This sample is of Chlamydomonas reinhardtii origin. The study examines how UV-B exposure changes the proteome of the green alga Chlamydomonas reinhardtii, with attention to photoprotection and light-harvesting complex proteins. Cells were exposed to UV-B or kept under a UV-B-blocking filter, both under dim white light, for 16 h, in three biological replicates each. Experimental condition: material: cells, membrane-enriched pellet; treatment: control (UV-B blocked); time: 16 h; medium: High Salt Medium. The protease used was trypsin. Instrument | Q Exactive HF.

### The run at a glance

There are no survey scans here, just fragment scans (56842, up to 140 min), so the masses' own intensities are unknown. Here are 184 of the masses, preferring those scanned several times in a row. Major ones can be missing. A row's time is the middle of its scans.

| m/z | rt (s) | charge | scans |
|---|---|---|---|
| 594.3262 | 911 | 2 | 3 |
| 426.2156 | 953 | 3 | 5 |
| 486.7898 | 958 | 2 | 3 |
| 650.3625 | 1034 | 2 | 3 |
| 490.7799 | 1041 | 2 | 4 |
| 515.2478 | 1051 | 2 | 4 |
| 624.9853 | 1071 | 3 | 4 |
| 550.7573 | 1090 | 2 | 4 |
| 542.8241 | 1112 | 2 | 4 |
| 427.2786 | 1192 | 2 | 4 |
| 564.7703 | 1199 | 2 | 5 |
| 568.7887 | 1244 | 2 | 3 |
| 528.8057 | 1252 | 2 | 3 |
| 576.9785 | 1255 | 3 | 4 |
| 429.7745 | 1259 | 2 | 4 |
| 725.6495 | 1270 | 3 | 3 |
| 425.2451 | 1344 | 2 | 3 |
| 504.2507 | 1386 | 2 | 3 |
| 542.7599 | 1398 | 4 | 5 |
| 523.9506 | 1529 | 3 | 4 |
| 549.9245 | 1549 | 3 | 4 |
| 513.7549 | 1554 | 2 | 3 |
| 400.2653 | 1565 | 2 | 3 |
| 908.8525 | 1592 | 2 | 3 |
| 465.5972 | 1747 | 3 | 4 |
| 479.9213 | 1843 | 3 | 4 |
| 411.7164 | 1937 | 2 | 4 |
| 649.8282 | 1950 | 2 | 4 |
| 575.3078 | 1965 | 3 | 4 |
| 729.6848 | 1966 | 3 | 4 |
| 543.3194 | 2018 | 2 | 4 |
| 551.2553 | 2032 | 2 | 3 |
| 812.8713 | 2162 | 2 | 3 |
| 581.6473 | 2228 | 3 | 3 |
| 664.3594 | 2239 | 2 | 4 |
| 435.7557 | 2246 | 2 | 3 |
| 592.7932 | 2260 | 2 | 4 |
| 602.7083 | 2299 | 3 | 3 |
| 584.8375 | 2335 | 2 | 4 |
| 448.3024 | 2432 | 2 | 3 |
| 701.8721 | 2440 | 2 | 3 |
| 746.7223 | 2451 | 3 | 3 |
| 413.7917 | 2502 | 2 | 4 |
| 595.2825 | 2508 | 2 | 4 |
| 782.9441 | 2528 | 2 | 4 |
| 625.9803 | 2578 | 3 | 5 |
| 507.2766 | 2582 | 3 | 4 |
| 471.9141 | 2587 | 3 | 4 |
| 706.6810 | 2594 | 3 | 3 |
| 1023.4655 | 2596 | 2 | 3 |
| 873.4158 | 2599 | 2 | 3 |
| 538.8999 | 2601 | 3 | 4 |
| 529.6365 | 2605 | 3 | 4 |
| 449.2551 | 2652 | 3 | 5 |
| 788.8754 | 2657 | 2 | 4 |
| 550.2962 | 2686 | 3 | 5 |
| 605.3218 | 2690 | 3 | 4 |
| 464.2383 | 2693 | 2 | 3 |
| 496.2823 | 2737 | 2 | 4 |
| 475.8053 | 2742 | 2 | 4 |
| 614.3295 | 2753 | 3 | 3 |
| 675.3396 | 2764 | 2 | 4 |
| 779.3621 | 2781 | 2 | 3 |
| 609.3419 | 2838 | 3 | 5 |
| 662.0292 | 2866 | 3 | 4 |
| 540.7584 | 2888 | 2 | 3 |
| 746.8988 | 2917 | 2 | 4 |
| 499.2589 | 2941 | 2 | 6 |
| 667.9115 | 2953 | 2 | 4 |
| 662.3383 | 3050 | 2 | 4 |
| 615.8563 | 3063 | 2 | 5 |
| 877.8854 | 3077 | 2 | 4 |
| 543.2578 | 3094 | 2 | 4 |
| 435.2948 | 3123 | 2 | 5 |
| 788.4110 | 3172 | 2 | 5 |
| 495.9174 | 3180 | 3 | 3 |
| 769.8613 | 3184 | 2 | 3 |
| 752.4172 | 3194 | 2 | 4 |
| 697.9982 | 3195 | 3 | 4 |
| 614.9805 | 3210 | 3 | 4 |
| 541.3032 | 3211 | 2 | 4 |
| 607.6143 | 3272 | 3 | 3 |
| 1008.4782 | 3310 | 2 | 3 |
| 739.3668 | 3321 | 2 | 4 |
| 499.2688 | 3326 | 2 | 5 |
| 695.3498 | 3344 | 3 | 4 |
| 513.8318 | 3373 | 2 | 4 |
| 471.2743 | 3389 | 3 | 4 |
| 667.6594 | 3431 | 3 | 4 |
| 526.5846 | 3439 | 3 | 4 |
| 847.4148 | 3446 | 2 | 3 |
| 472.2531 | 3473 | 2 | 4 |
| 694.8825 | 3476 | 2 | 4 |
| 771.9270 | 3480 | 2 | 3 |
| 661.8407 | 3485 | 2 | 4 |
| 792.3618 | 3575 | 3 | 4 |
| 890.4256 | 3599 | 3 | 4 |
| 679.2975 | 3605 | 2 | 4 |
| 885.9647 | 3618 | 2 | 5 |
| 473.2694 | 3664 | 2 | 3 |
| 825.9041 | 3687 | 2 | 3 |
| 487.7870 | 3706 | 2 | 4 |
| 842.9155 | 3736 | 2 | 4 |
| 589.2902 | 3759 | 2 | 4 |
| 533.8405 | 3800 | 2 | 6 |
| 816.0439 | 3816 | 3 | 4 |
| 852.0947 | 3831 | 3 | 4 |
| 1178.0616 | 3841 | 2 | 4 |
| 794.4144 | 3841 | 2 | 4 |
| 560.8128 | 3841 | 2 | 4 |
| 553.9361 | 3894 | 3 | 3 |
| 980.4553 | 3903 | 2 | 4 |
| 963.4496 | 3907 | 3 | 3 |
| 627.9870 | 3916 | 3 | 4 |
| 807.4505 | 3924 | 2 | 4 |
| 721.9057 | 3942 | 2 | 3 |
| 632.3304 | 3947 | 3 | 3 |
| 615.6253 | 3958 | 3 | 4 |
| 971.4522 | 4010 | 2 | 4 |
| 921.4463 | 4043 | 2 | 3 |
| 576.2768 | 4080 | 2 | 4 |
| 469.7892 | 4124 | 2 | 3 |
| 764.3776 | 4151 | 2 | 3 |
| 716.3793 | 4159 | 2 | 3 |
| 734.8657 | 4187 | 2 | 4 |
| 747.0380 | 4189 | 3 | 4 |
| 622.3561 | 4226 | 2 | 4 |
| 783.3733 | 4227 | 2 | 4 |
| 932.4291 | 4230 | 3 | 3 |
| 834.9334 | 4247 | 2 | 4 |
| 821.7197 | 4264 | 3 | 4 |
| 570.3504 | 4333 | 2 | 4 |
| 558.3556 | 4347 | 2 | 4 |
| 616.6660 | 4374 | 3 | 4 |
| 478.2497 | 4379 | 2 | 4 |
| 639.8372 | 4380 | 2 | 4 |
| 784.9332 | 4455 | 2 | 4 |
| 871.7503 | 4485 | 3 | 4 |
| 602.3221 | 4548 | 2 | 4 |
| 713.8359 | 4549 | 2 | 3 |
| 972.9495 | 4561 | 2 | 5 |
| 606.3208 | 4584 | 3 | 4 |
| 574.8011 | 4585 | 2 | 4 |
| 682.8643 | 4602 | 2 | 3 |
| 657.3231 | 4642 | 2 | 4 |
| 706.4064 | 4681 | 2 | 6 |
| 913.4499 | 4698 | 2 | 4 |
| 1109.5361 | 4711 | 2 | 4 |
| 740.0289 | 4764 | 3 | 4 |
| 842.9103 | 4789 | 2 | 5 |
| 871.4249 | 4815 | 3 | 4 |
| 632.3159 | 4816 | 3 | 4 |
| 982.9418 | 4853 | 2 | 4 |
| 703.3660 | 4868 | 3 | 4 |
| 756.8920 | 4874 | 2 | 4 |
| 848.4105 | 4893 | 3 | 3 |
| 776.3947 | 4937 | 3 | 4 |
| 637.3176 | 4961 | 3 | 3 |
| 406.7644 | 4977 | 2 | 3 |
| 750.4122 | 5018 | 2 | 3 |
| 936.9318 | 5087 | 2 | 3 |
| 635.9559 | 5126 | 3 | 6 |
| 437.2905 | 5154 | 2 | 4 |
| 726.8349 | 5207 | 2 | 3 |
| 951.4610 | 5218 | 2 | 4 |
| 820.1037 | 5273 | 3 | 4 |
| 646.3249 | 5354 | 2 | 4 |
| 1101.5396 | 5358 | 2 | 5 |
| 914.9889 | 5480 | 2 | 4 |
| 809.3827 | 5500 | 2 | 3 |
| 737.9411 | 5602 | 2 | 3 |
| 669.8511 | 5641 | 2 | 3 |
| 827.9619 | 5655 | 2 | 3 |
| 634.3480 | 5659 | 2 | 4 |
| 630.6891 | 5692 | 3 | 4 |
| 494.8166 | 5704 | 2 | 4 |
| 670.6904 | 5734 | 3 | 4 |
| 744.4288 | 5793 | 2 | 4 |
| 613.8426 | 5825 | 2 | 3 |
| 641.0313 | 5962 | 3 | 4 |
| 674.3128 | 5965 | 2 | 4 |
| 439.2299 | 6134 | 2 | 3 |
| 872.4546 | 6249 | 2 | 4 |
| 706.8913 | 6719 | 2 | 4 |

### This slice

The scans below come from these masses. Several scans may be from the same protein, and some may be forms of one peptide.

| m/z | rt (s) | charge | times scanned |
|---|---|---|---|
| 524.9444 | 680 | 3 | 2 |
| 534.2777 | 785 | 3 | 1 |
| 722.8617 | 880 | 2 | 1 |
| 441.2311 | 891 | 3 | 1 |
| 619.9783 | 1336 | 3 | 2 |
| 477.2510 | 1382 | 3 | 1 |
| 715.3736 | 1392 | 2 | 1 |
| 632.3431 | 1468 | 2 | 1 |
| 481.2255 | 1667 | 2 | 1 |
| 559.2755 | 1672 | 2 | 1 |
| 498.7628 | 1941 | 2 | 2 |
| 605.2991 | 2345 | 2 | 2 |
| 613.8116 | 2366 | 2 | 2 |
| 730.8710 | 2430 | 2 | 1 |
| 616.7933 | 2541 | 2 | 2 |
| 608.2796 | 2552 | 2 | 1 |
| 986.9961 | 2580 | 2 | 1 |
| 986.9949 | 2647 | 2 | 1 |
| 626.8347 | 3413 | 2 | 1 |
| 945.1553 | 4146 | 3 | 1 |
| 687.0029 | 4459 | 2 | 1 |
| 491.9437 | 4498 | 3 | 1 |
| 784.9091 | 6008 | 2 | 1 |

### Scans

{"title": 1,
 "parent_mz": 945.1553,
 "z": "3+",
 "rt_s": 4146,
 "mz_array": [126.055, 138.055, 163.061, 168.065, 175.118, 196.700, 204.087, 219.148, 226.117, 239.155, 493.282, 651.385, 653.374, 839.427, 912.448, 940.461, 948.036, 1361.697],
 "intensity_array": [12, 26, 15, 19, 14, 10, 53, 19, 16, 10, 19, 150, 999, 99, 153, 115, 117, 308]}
Best candidate: no reliable match

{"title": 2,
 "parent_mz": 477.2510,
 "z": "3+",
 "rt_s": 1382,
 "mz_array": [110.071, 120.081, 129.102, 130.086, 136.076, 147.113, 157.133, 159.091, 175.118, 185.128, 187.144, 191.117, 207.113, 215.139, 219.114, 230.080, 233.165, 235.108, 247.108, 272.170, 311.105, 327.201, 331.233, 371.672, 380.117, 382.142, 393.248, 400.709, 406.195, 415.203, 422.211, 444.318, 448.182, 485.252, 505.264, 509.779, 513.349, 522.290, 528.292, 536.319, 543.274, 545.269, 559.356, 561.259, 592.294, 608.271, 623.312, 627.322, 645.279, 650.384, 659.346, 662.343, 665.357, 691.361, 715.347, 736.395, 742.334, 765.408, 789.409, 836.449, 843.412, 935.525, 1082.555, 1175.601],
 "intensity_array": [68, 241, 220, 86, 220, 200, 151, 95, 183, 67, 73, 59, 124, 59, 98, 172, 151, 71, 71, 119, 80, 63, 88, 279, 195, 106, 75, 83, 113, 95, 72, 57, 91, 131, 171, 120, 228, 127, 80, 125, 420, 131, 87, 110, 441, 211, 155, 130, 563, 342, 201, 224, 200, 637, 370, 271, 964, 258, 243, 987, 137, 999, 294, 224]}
Best candidate: LAYM[Oxidation]VADKEVFK
Probability: 0.99
Next best: none close
Fragment annotation:
- Imm-F, 120.081
- y1-H2O, 129.102
- y1-NH3, 130.086
- Imm-Y, 136.076
- y1, 147.113
- a2, 157.133
- b2, 185.128
- int(AYM[Oxidation]), 382.142
- y3, 393.248
- y4-NH3, 505.264
- y4, 522.290
- y10 2+, 623.312
- y5, 650.384
- y6, 765.408
- y7, 836.449
- y8, 935.525
- y9, 1082.555

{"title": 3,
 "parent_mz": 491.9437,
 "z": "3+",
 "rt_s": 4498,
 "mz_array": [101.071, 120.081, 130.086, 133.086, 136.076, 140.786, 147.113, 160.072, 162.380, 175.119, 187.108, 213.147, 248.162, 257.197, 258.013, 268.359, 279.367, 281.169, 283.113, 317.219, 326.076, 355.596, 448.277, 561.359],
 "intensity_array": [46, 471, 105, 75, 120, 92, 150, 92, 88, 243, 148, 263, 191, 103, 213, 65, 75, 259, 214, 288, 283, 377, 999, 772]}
Best candidate: SVEDIQQLISLTK
Probability: 0.90
Next best: none close
Fragment annotation:
- Imm-Q, 101.071
- y1-NH3, 130.086
- y1, 147.113
- b2, 187.108
- y2, 248.162
- y4, 448.277
- y5, 561.359

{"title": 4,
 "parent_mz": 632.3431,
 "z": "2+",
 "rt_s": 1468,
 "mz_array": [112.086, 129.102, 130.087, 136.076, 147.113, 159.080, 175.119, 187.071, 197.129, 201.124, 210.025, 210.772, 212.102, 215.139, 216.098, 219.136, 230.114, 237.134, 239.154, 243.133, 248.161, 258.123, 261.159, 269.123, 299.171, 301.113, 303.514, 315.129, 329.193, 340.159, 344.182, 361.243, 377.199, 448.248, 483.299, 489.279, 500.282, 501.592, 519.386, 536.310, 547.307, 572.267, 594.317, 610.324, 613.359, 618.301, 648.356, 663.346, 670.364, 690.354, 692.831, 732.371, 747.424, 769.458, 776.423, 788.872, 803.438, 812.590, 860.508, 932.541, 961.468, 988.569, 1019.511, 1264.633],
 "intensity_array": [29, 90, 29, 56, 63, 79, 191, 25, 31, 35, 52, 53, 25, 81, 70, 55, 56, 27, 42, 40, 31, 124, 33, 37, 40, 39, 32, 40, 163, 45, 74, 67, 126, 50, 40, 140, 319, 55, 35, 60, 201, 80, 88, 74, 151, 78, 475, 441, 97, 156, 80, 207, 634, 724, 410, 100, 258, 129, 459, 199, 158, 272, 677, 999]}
Best candidate: SSTGALVTGLTEK
Probability: 0.99
Next best: none close
Fragment annotation:
- y1-H2O, 129.102
- y1-NH3, 130.087
- y1, 147.113
- int(TGA-H2O), 212.102
- int(TGA), 230.114
- b4-H2O, 315.129
- int(LTE), 344.182
- y3, 377.199
- y11-H2O 2+, 536.310
- y5, 547.307
- y6, 648.356
- y7, 747.424
- y8, 860.508
- y10, 988.569

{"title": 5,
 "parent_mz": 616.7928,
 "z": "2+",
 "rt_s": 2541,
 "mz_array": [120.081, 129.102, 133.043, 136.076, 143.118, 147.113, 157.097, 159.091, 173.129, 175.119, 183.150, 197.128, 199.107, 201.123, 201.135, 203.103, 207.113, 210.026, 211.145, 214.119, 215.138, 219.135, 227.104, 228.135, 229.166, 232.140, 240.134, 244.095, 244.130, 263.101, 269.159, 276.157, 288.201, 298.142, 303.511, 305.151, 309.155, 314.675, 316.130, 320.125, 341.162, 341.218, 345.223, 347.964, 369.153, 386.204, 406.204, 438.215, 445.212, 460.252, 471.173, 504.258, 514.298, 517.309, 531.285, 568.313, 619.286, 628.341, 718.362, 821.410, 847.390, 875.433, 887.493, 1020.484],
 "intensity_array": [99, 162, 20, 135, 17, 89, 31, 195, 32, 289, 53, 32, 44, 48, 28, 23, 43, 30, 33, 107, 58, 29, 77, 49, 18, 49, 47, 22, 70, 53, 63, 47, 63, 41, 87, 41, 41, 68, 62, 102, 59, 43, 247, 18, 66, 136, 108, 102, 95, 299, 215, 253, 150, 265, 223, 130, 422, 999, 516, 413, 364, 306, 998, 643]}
Best candidate: QAWEVDVEEK
Probability: 0.98
Next best: none close
Fragment annotation:
- y1-H2O, 129.102
- y1, 147.113
- Imm-W, 159.091
- y2, 276.157
- b3-NH3, 369.153
- y4, 504.258
- y5, 619.286
- y6, 718.362
- y7, 847.390

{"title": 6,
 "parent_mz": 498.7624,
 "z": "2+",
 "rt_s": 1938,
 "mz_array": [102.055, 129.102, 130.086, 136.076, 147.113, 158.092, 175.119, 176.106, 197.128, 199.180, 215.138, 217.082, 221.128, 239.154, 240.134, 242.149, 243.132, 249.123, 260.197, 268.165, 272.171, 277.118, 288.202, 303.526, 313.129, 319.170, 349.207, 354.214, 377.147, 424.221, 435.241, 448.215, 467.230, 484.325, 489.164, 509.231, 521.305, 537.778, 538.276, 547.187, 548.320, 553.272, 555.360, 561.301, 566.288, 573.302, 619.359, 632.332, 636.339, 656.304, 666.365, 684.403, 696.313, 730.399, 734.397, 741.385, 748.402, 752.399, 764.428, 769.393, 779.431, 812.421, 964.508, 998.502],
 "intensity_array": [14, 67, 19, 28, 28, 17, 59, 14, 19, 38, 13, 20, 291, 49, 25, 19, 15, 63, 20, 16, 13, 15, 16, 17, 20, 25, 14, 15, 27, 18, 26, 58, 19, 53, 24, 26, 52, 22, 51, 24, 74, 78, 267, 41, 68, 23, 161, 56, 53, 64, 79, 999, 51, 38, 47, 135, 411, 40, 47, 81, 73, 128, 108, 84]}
Best candidate: TFEAIM[Oxidation]LR
Probability: 0.99
Next best: none close
Fragment annotation:
- Imm-E, 102.055
- y1-NH3, 158.092
- y1, 175.119
- a2, 221.128
- b2, 249.123
- y2, 288.202
- y3, 435.241
- y4-CH4SO, 484.325
- y4, 548.320
- y5-CH4SO, 555.360
- y5, 619.359
- y6-CH4SO, 684.403
- y6, 748.402

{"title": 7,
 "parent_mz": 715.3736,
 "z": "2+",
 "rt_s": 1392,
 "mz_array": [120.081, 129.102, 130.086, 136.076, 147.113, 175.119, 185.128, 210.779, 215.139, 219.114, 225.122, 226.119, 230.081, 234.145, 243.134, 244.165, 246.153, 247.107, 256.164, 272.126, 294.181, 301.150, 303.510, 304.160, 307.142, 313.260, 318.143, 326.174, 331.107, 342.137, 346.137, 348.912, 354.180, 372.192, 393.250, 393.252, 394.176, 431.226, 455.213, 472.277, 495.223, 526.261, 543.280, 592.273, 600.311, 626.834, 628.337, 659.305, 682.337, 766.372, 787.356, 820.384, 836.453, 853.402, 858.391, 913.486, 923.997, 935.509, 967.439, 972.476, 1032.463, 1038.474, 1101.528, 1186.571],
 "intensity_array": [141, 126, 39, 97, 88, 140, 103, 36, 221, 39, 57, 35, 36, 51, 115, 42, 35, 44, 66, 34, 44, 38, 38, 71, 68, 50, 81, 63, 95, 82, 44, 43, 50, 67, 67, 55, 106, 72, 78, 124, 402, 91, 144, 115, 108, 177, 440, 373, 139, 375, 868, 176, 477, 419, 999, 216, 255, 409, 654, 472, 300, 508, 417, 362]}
Same neutral mass as scan 2, in a different charge state and at about the same time. Recurring here: scan 2's b2, y1, y3, y7 and y8.
Best candidate: LAYM[Oxidation]VADKEVFK
Probability: 0.99
Next best: none close
Fragment annotation:
- Imm-F, 120.081
- y1-H2O, 129.102
- y1-NH3, 130.086
- Imm-Y, 136.076
- y1, 147.113
- b2, 185.128
- y2, 294.181
- y3, 393.250
- b4-CH4SO, 431.226
- b4, 495.223
- y7, 836.453
- y8, 935.509

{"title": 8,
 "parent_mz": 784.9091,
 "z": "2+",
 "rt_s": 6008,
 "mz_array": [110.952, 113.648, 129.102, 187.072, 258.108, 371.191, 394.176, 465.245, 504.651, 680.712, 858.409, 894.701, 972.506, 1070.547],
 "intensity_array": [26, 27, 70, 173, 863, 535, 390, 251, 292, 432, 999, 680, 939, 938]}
Best candidate: [Formyl]-SAALQVLHDVIC[Carbamidomethyl]SK
Probability: 0.35
Next best: other (prob. 0.65)
Fragment annotation:
- y1-H2O, 129.102
- b2, 187.072
- b3, 258.108
- b4, 371.191
- y3, 394.176
- int(VLHD), 465.245
- y7, 858.409
- y9, 1070.547

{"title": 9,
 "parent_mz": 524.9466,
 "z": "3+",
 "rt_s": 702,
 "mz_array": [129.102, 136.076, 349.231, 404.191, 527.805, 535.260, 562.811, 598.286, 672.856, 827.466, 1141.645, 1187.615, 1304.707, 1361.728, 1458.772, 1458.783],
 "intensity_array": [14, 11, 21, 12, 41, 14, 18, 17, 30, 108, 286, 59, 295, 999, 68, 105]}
Best candidate: GGPGYSARPENALKR
Probability: 0.90
Next best: none close
Fragment annotation:
- Imm-Y, 136.076
- y9 2+, 527.805
- y10-NH3 2+, 562.811
- y12-NH3 2+, 672.856
- y7, 827.466
- y10, 1141.645
- y11, 1304.707
- y12, 1361.728
- y13, 1458.783

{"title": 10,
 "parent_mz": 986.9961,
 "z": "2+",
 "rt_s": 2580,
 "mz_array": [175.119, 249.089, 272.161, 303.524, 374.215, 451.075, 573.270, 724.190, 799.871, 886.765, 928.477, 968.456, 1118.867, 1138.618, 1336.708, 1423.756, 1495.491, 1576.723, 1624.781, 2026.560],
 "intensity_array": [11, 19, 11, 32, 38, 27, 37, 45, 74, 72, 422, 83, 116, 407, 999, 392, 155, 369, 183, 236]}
Best candidate: AVTMM[Oxidation]SPTPLPLSAADAQR
Probability: 0.55
Next best: AVTM[Oxidation]MSPTPLPLSAADAQR (prob. 0.35)
Fragment annotation for the leading candidate:
- y1, 175.119
- b3, 272.161
- y3, 374.215
- b6-CH4SO, 573.270
- y9, 928.477
- y11, 1138.618
- y13, 1336.708
- y14, 1423.756

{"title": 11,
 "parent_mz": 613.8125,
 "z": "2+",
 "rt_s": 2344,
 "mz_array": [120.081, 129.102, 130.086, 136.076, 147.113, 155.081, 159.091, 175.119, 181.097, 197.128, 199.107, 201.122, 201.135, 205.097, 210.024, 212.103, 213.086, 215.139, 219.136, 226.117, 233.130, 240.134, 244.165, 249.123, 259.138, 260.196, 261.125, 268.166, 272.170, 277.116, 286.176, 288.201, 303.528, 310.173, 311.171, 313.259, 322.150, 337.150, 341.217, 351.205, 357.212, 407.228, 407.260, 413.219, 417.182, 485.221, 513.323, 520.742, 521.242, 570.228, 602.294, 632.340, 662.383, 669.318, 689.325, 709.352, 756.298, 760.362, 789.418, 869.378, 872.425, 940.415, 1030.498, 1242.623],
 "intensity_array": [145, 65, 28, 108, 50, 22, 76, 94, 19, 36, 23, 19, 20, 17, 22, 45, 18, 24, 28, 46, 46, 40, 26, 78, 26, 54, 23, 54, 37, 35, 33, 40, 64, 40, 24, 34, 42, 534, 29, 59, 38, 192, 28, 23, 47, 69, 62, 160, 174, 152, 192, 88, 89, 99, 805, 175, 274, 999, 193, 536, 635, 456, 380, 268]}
Best candidate: QPQLASYYTR
Probability: 0.95
Next best: none close
Fragment annotation:
- Imm-Y, 136.076
- y1, 175.119
- b2, 226.117
- y2-NH3, 259.138
- b3-NH3, 337.150
- y4, 602.294
- y5, 689.325
- y6, 760.362

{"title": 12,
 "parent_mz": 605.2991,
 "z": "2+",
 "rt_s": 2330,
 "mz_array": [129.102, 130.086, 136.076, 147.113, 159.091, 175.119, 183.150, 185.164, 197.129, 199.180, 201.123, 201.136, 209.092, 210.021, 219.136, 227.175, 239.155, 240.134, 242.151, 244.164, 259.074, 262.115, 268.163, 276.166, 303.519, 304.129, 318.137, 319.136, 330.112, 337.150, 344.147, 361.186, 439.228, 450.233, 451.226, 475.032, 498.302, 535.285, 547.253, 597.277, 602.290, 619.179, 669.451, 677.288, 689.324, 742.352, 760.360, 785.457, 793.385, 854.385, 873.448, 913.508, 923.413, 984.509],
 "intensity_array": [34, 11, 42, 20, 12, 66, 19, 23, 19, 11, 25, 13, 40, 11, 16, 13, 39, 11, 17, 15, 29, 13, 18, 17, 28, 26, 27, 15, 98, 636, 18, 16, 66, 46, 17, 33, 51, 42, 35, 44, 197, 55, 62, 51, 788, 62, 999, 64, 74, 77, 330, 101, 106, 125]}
Against scan 11, this peptide measures about 17.03 Da lighter. Shared peaks include scan 11's y1, y4, y5 and y6. Moved by the same mass: that scan's b2 to 209.092.
Best candidate: [Gln->pyro-Glu]-QPQLASYYTR
Probability: 0.99
Next best: none close
Fragment annotation:
- Imm-Y, 136.076
- y1, 175.119
- b2, 209.092
- int(QL), 242.151
- y2, 276.166
- b3-H2O, 319.136
- b3, 337.150
- y3, 439.228
- b4, 450.233
- y4, 602.290
- y5, 689.324
- y6-H2O, 742.352
- y6, 760.360
- y7, 873.448

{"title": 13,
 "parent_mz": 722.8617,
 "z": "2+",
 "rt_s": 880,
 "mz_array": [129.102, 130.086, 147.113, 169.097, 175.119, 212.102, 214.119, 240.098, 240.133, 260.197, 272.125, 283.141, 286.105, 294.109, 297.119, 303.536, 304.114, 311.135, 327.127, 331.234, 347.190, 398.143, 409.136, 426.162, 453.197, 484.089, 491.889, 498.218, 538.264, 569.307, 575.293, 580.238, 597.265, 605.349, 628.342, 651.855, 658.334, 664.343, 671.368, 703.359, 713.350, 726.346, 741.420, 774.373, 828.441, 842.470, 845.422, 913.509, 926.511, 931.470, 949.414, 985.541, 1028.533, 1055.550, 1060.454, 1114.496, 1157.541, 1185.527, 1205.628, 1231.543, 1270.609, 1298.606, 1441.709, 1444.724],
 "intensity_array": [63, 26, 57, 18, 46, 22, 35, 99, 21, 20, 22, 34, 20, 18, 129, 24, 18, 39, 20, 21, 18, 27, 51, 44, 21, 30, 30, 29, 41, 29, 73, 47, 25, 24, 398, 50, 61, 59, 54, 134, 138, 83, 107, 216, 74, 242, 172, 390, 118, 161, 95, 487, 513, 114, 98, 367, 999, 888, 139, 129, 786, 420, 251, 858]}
Best candidate: [Formyl]-GGPGYSARPENALK
Probability: 0.75
Next best: other (prob. 0.25)
Fragment annotation:
- y1-H2O, 129.102
- y1-NH3, 130.086
- y1, 147.113
- a3, 212.102
- b3, 240.098
- y2, 260.197
- b4, 297.119
- y3, 331.234
- y6, 671.368
- y9, 985.541
- b11, 1114.496
- b12, 1185.527
- y11, 1205.628
- a13, 1270.609
- b13, 1298.606
- precursor, 1444.724

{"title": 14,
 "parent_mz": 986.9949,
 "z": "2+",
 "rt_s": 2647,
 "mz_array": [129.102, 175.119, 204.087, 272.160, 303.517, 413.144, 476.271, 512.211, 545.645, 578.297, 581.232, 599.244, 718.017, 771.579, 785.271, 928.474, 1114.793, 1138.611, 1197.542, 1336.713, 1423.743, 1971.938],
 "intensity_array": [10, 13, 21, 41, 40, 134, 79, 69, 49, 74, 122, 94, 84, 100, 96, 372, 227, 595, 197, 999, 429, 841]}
Best candidate: AVTMM[Oxidation]SPTPLPLSAADAQR
Probability: 0.60
Next best: AVTM[Oxidation]MSPTPLPLSAADAQR (prob. 0.30)
Fragment annotation for the leading candidate:
- y1, 175.119
- b3, 272.160
- y9, 928.474
- y11, 1138.611
- y13, 1336.713
- y14, 1423.743

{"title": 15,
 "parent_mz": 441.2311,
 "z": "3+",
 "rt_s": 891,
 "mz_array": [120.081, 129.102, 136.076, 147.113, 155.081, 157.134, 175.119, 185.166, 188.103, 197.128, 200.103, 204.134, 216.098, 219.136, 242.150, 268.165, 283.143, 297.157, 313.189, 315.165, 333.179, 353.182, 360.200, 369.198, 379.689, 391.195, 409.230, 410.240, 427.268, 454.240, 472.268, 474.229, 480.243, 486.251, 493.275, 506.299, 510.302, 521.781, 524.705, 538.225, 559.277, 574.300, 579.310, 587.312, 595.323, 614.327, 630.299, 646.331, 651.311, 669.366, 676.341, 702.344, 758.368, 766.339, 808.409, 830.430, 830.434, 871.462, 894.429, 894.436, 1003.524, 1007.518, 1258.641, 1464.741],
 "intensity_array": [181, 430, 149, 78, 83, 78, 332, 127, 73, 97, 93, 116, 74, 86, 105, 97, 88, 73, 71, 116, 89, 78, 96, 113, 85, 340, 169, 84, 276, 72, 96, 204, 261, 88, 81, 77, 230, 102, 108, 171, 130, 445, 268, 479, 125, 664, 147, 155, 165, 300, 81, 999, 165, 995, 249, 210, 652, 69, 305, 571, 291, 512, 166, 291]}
Best candidate: NTVIKDLM[Oxidation]SER
Probability: 0.99
Next best: none close
Fragment annotation:
- y1, 175.119
- a2, 188.103
- b2, 216.098
- b3-H2O, 297.157
- b3, 315.165
- y3, 391.195
- b4-H2O, 410.240
- y4-CH4SO, 474.229
- y4, 538.225
- y5-CH4SO, 587.312
- y10-H2O 2+, 595.323
- y5, 651.311
- y6-CH4SO, 702.344
- y6, 766.339
- y7-CH4SO, 830.434
- y7, 894.436
- y8, 1007.518

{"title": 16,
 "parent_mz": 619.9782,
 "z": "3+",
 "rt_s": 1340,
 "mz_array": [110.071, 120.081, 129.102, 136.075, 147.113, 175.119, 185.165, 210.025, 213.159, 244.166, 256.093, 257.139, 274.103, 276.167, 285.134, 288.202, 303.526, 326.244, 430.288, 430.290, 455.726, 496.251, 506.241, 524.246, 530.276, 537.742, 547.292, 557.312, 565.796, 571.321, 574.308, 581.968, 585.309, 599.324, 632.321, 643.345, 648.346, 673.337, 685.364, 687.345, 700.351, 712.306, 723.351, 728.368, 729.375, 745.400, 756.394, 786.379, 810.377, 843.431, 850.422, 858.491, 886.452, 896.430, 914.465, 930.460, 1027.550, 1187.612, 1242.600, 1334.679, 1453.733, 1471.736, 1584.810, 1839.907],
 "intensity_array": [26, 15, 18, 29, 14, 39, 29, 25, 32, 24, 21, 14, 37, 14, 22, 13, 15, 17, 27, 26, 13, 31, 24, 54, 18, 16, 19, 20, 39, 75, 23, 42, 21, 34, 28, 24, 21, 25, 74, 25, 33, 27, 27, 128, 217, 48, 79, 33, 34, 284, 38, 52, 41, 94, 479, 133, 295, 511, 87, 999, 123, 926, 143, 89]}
Best candidate: N[Deamidated]GTLHFGAQSVEADRVR
Probability: 0.90
Next best: none close
Fragment annotation:
- Imm-H, 110.071
- Imm-F, 120.081
- y1, 175.119
- b3-H2O, 256.093
- int(HF-CO), 257.139
- b3, 274.103
- int(HF), 285.134
- y3, 430.288
- a5, 496.251
- b5, 524.246
- y9 2+, 530.276
- y10 2+, 565.796
- y11-H2O 2+, 585.309
- y5-NH3, 599.324
- y6-NH3, 728.368
- y6, 745.400
- y15 2+, 843.431
- y8-NH3, 914.465
- y11, 1187.612
- y12, 1334.679
- y13-H2O, 1453.733
- y13, 1471.736
- y14, 1584.810

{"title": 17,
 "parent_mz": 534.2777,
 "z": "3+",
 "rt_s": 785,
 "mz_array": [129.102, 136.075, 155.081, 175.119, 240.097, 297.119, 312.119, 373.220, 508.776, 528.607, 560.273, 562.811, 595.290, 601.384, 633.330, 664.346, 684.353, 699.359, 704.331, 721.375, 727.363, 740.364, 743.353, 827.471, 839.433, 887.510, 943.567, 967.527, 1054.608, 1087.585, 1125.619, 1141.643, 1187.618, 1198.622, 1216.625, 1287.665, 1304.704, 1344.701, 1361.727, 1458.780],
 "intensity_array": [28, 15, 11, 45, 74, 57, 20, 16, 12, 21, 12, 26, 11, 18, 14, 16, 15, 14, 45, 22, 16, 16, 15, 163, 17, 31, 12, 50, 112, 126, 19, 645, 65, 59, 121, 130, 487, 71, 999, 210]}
Against scan 9, the neutral mass is about 27.99 Da heavier. Shared peaks include that scan's y7, y10, y11, y12 and y13.
Best candidate: [Formyl]-GGPGYSARPENALKR
Probability: 0.85
Next best: other (prob. 0.15)
Fragment annotation:
- Imm-Y, 136.075
- int(GP), 155.081
- y1, 175.119
- b3, 240.097
- b4, 297.119
- precursor-NH3 3+, 528.607
- y10-NH3 2+, 562.811
- y13-NH3 2+, 721.375
- y7, 827.471
- y9, 1054.608
- y10, 1141.643
- y11, 1304.704
- y12-NH3, 1344.701
- y12, 1361.727
- y13, 1458.780

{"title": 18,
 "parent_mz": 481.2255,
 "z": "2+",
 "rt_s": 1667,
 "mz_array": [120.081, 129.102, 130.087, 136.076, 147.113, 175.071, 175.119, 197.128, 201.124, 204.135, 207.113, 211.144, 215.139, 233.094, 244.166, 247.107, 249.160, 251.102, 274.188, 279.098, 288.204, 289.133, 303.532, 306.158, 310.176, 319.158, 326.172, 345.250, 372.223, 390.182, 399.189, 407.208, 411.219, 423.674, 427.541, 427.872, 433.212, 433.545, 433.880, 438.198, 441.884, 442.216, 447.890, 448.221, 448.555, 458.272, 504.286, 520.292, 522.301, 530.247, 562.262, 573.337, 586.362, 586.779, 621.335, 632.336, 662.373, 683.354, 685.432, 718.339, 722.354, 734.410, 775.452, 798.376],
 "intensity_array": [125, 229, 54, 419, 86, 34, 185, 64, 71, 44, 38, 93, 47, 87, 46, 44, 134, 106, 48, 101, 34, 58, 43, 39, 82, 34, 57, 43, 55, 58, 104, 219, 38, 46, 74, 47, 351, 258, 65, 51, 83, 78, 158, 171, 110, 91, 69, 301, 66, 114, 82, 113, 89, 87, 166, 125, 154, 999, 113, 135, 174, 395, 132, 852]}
Best candidate: YDYLTMR
Probability: 0.99
Next best: none close
Fragment annotation:
- Imm-Y, 136.076
- y1, 175.119
- a2, 251.102
- b2, 279.098
- y2-NH3, 289.133
- y2, 306.158
- y3-NH3, 390.182
- y3, 407.208
- y4, 520.292
- y5, 683.354
- y6, 798.376

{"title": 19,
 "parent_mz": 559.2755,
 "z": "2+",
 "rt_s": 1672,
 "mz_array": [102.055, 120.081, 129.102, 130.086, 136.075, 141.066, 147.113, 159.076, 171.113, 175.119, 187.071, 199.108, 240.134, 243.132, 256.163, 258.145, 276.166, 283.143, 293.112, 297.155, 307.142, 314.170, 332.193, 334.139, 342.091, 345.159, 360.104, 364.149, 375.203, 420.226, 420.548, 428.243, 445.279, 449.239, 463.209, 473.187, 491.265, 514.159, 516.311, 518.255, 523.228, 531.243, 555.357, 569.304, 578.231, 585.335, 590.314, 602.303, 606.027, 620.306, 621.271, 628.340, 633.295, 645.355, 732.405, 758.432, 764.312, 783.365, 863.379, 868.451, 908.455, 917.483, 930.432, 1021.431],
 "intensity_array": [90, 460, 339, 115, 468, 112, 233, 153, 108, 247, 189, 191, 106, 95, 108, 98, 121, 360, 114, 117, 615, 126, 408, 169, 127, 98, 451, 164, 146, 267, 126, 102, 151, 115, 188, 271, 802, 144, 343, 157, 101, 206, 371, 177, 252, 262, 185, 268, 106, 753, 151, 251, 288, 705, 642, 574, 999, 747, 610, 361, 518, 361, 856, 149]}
Best candidate: [Formyl]-SDELEAIGQK
Probability: 0.85
Next best: other (prob. 0.15)
Fragment annotation:
- Imm-E, 102.055
- y1-H2O, 129.102
- y1-NH3, 130.086
- y1, 147.113
- y2-NH3, 258.145
- int(LEA), 314.170
- y3, 332.193
- b3-H2O, 342.091
- b3, 360.104
- y4-NH3, 428.243
- y4, 445.279
- b4, 473.187
- y5, 516.311
- y6-NH3, 628.340
- y6, 645.355
- y7, 758.432

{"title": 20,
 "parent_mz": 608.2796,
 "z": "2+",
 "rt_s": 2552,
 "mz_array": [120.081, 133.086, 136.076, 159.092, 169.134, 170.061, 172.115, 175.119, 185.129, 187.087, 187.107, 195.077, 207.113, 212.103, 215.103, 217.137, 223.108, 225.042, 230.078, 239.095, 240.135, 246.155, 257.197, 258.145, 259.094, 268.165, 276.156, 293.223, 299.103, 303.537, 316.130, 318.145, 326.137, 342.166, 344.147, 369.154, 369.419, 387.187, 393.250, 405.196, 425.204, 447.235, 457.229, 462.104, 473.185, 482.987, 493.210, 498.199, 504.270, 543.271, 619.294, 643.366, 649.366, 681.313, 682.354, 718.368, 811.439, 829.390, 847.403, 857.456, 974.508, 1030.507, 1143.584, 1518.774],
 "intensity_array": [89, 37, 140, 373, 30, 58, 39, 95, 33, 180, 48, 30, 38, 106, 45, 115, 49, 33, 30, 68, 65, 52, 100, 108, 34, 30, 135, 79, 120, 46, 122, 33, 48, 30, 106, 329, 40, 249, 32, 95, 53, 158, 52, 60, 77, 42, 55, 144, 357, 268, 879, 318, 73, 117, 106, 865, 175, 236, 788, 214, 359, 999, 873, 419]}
Against scan 5, the neutral mass is about 17.03 Da lighter. Recurring here: that scan's y2, y4, y5, y6 and y7.
Best candidate: [Gln->pyro-Glu]-QAWEVDVEEK
Probability: 0.99
Next best: none close
Fragment annotation:
- Imm-W, 159.092
- int(VD-CO), 187.107
- int(VD), 215.103
- y2-H2O, 258.145
- int(EE), 259.094
- y2, 276.156
- int(WE), 316.130
- int(EVD-H2O), 326.137
- int(EVD), 344.147
- b3, 369.154
- y3-H2O, 387.187
- y3, 405.196
- int(DVEE), 473.185
- b4, 498.199
- y4, 504.270
- y5, 619.294
- y6, 718.368
- y7-H2O, 829.390
- y7, 847.403

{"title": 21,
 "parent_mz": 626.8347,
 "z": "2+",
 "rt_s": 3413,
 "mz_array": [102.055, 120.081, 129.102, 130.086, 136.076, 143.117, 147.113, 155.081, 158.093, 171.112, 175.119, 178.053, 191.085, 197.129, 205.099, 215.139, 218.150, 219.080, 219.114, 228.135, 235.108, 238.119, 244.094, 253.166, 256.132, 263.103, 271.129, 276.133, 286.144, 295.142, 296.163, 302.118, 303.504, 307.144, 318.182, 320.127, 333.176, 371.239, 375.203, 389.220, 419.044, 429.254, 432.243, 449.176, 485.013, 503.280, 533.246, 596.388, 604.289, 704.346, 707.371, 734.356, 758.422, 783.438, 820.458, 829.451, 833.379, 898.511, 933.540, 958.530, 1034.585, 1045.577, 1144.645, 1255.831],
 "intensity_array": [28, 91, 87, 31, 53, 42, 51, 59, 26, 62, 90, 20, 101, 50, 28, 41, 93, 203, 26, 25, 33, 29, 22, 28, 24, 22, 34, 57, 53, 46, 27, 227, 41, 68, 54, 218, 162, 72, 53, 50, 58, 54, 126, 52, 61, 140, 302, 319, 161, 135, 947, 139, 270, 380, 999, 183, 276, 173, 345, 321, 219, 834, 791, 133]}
Best candidate: M[Oxidation]ATILGFAVDAK
Probability: 0.99
Next best: none close
Fragment annotation:
- Imm-F, 120.081
- y1-H2O, 129.102
- y1-NH3, 130.086
- y1, 147.113
- b2-CH4SO, 155.081
- a2, 191.085
- y2, 218.150
- b2, 219.080
- int(GFA), 276.133
- b3-H2O, 302.118
- int(LGF), 318.182
- b3, 320.127
- y3, 333.176
- int(GFAV), 375.203
- int(LGFA), 389.220
- y4, 432.243
- y5, 503.280
- y7, 707.371
- y8, 820.458
- y9, 933.540
- y10, 1034.585
Probably mixed in: LGEDFGIVSTFNPKPVR (3+), giving b2 171.112, y1 175.119, y3 371.239, y5 596.388, y9 1045.577, y10 1144.645

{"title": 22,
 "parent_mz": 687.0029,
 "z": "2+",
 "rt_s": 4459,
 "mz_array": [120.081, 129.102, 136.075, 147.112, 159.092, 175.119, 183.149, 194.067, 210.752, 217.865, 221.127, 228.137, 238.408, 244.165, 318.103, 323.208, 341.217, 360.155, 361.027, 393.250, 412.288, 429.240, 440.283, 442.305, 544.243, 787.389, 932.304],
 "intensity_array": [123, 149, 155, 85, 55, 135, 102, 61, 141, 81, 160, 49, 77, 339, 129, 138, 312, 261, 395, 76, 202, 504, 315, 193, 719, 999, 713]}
Best candidate: no reliable match

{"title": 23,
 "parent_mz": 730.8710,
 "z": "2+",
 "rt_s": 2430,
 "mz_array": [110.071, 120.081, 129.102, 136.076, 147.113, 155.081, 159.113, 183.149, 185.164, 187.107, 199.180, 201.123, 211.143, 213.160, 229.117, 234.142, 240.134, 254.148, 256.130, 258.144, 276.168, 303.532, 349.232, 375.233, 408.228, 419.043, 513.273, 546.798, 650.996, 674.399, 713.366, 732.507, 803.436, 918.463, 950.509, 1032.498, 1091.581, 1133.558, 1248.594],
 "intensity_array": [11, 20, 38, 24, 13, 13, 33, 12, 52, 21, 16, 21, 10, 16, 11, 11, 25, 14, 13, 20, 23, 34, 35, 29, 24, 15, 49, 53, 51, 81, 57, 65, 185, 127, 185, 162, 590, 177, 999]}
Best candidate: LVDTNDEWIVTR
Probability: 0.99
Next best: none close
Fragment annotation:
- a2, 185.164
- int(VT), 201.123
- b2, 213.160
- y2, 276.168
- y3, 375.233
- y5, 674.399
- y6, 803.436
- y7, 918.463
- y8, 1032.498
- y9, 1133.558
- y10, 1248.594

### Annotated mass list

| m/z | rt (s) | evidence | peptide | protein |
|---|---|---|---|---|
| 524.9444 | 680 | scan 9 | GGPGYSARPENALKR | Eukaryotic translation initiation factor 3 subunit A (A0A2K3CZ51) |
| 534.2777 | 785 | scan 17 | [Formyl]-GGPGYSARPENALKR | Eukaryotic translation initiation factor 3 subunit A (A0A2K3CZ51) |
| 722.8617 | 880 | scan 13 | [Formyl]-GGPGYSARPENALK (uncertain) | Eukaryotic translation initiation factor 3 subunit A (A0A2K3CZ51), if the peptide is right |
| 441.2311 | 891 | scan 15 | NTVIKDLM[Oxidation]SER | Eukaryotic translation initiation factor 3 subunit A (A0A2K3CZ51) |
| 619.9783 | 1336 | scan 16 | N[Deamidated]GTLHFGAQSVEADRVR | Eukaryotic translation initiation factor 3 subunit A (A0A2K3CZ51) |
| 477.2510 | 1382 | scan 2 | LAYM[Oxidation]VADKEVFK | Eukaryotic translation initiation factor 3 subunit A (A0A2K3CZ51) |
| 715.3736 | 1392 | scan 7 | LAYM[Oxidation]VADKEVFK | Eukaryotic translation initiation factor 3 subunit A (A0A2K3CZ51) |
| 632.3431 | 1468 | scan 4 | SSTGALVTGLTEK | Protein kinase domain-containing protein (A0A2K3DRM4) |
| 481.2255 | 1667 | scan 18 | YDYLTMR | Eukaryotic translation initiation factor 3 subunit A (A0A2K3CZ51) |
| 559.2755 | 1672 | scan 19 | [Formyl]-SDELEAIGQK | Eukaryotic translation initiation factor 3 subunit A (A0A2K3CZ51) |
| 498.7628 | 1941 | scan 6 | TFEAIM[Oxidation]LR | Eukaryotic translation initiation factor 3 subunit A (A0A2K3CZ51) |
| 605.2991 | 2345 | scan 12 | [Gln->pyro-Glu]-QPQLASYYTR | Eukaryotic translation initiation factor 3 subunit A (A0A2K3CZ51) |
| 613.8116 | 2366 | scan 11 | QPQLASYYTR | Eukaryotic translation initiation factor 3 subunit A (A0A2K3CZ51) |
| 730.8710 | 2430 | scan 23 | LVDTNDEWIVTR | beta-ketoacyl-[acyl-carrier-protein] synthase III (A0A2K3DTB8) |
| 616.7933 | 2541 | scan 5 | QAWEVDVEEK | Eukaryotic translation initiation factor 3 subunit A (A0A2K3CZ51) |
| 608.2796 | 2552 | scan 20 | [Gln->pyro-Glu]-QAWEVDVEEK | Eukaryotic translation initiation factor 3 subunit A (A0A2K3CZ51) |
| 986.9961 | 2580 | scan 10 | AVTMM[Oxidation]SPTPLPLSAADAQR (site uncertain) | Eukaryotic translation initiation factor 3 subunit A (A0A2K3CZ51) |
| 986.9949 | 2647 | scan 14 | AVTMM[Oxidation]SPTPLPLSAADAQR (site uncertain) | Eukaryotic translation initiation factor 3 subunit A (A0A2K3CZ51) |
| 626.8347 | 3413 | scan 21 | M[Oxidation]ATILGFAVDAK | Eukaryotic translation initiation factor 3 subunit A (A0A2K3CZ51) |
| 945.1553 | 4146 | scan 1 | no label | - |
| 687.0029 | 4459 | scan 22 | no label | - |
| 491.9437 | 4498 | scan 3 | SVEDIQQLISLTK | Eukaryotic translation initiation factor 3 subunit A (A0A2K3CZ51) |
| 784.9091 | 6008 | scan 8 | [Formyl]-SAALQVLHDVIC[Carbamidomethyl]SK (only a guess) | Eukaryotic translation initiation factor 3 subunit A (A0A2K3CZ51), if the peptide is right |

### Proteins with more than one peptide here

- Scans 2, 3, 5, 6, 7, 9, 10, 11, 12, 14, 15, 16, 17, 18, 19, 20 and 21: 12 peptides of Eukaryotic translation initiation factor 3 subunit A (CHLRE_13g564250v5, A0A2K3CZ51). These scans cover residues 7-31, 53-60, 256-268, 273-282, 364-375, 503-509, 514-530, 543-561, 668-678, 739-748 and 751-762 of its 1033 residues. Scans 8 and 13 may belong here too.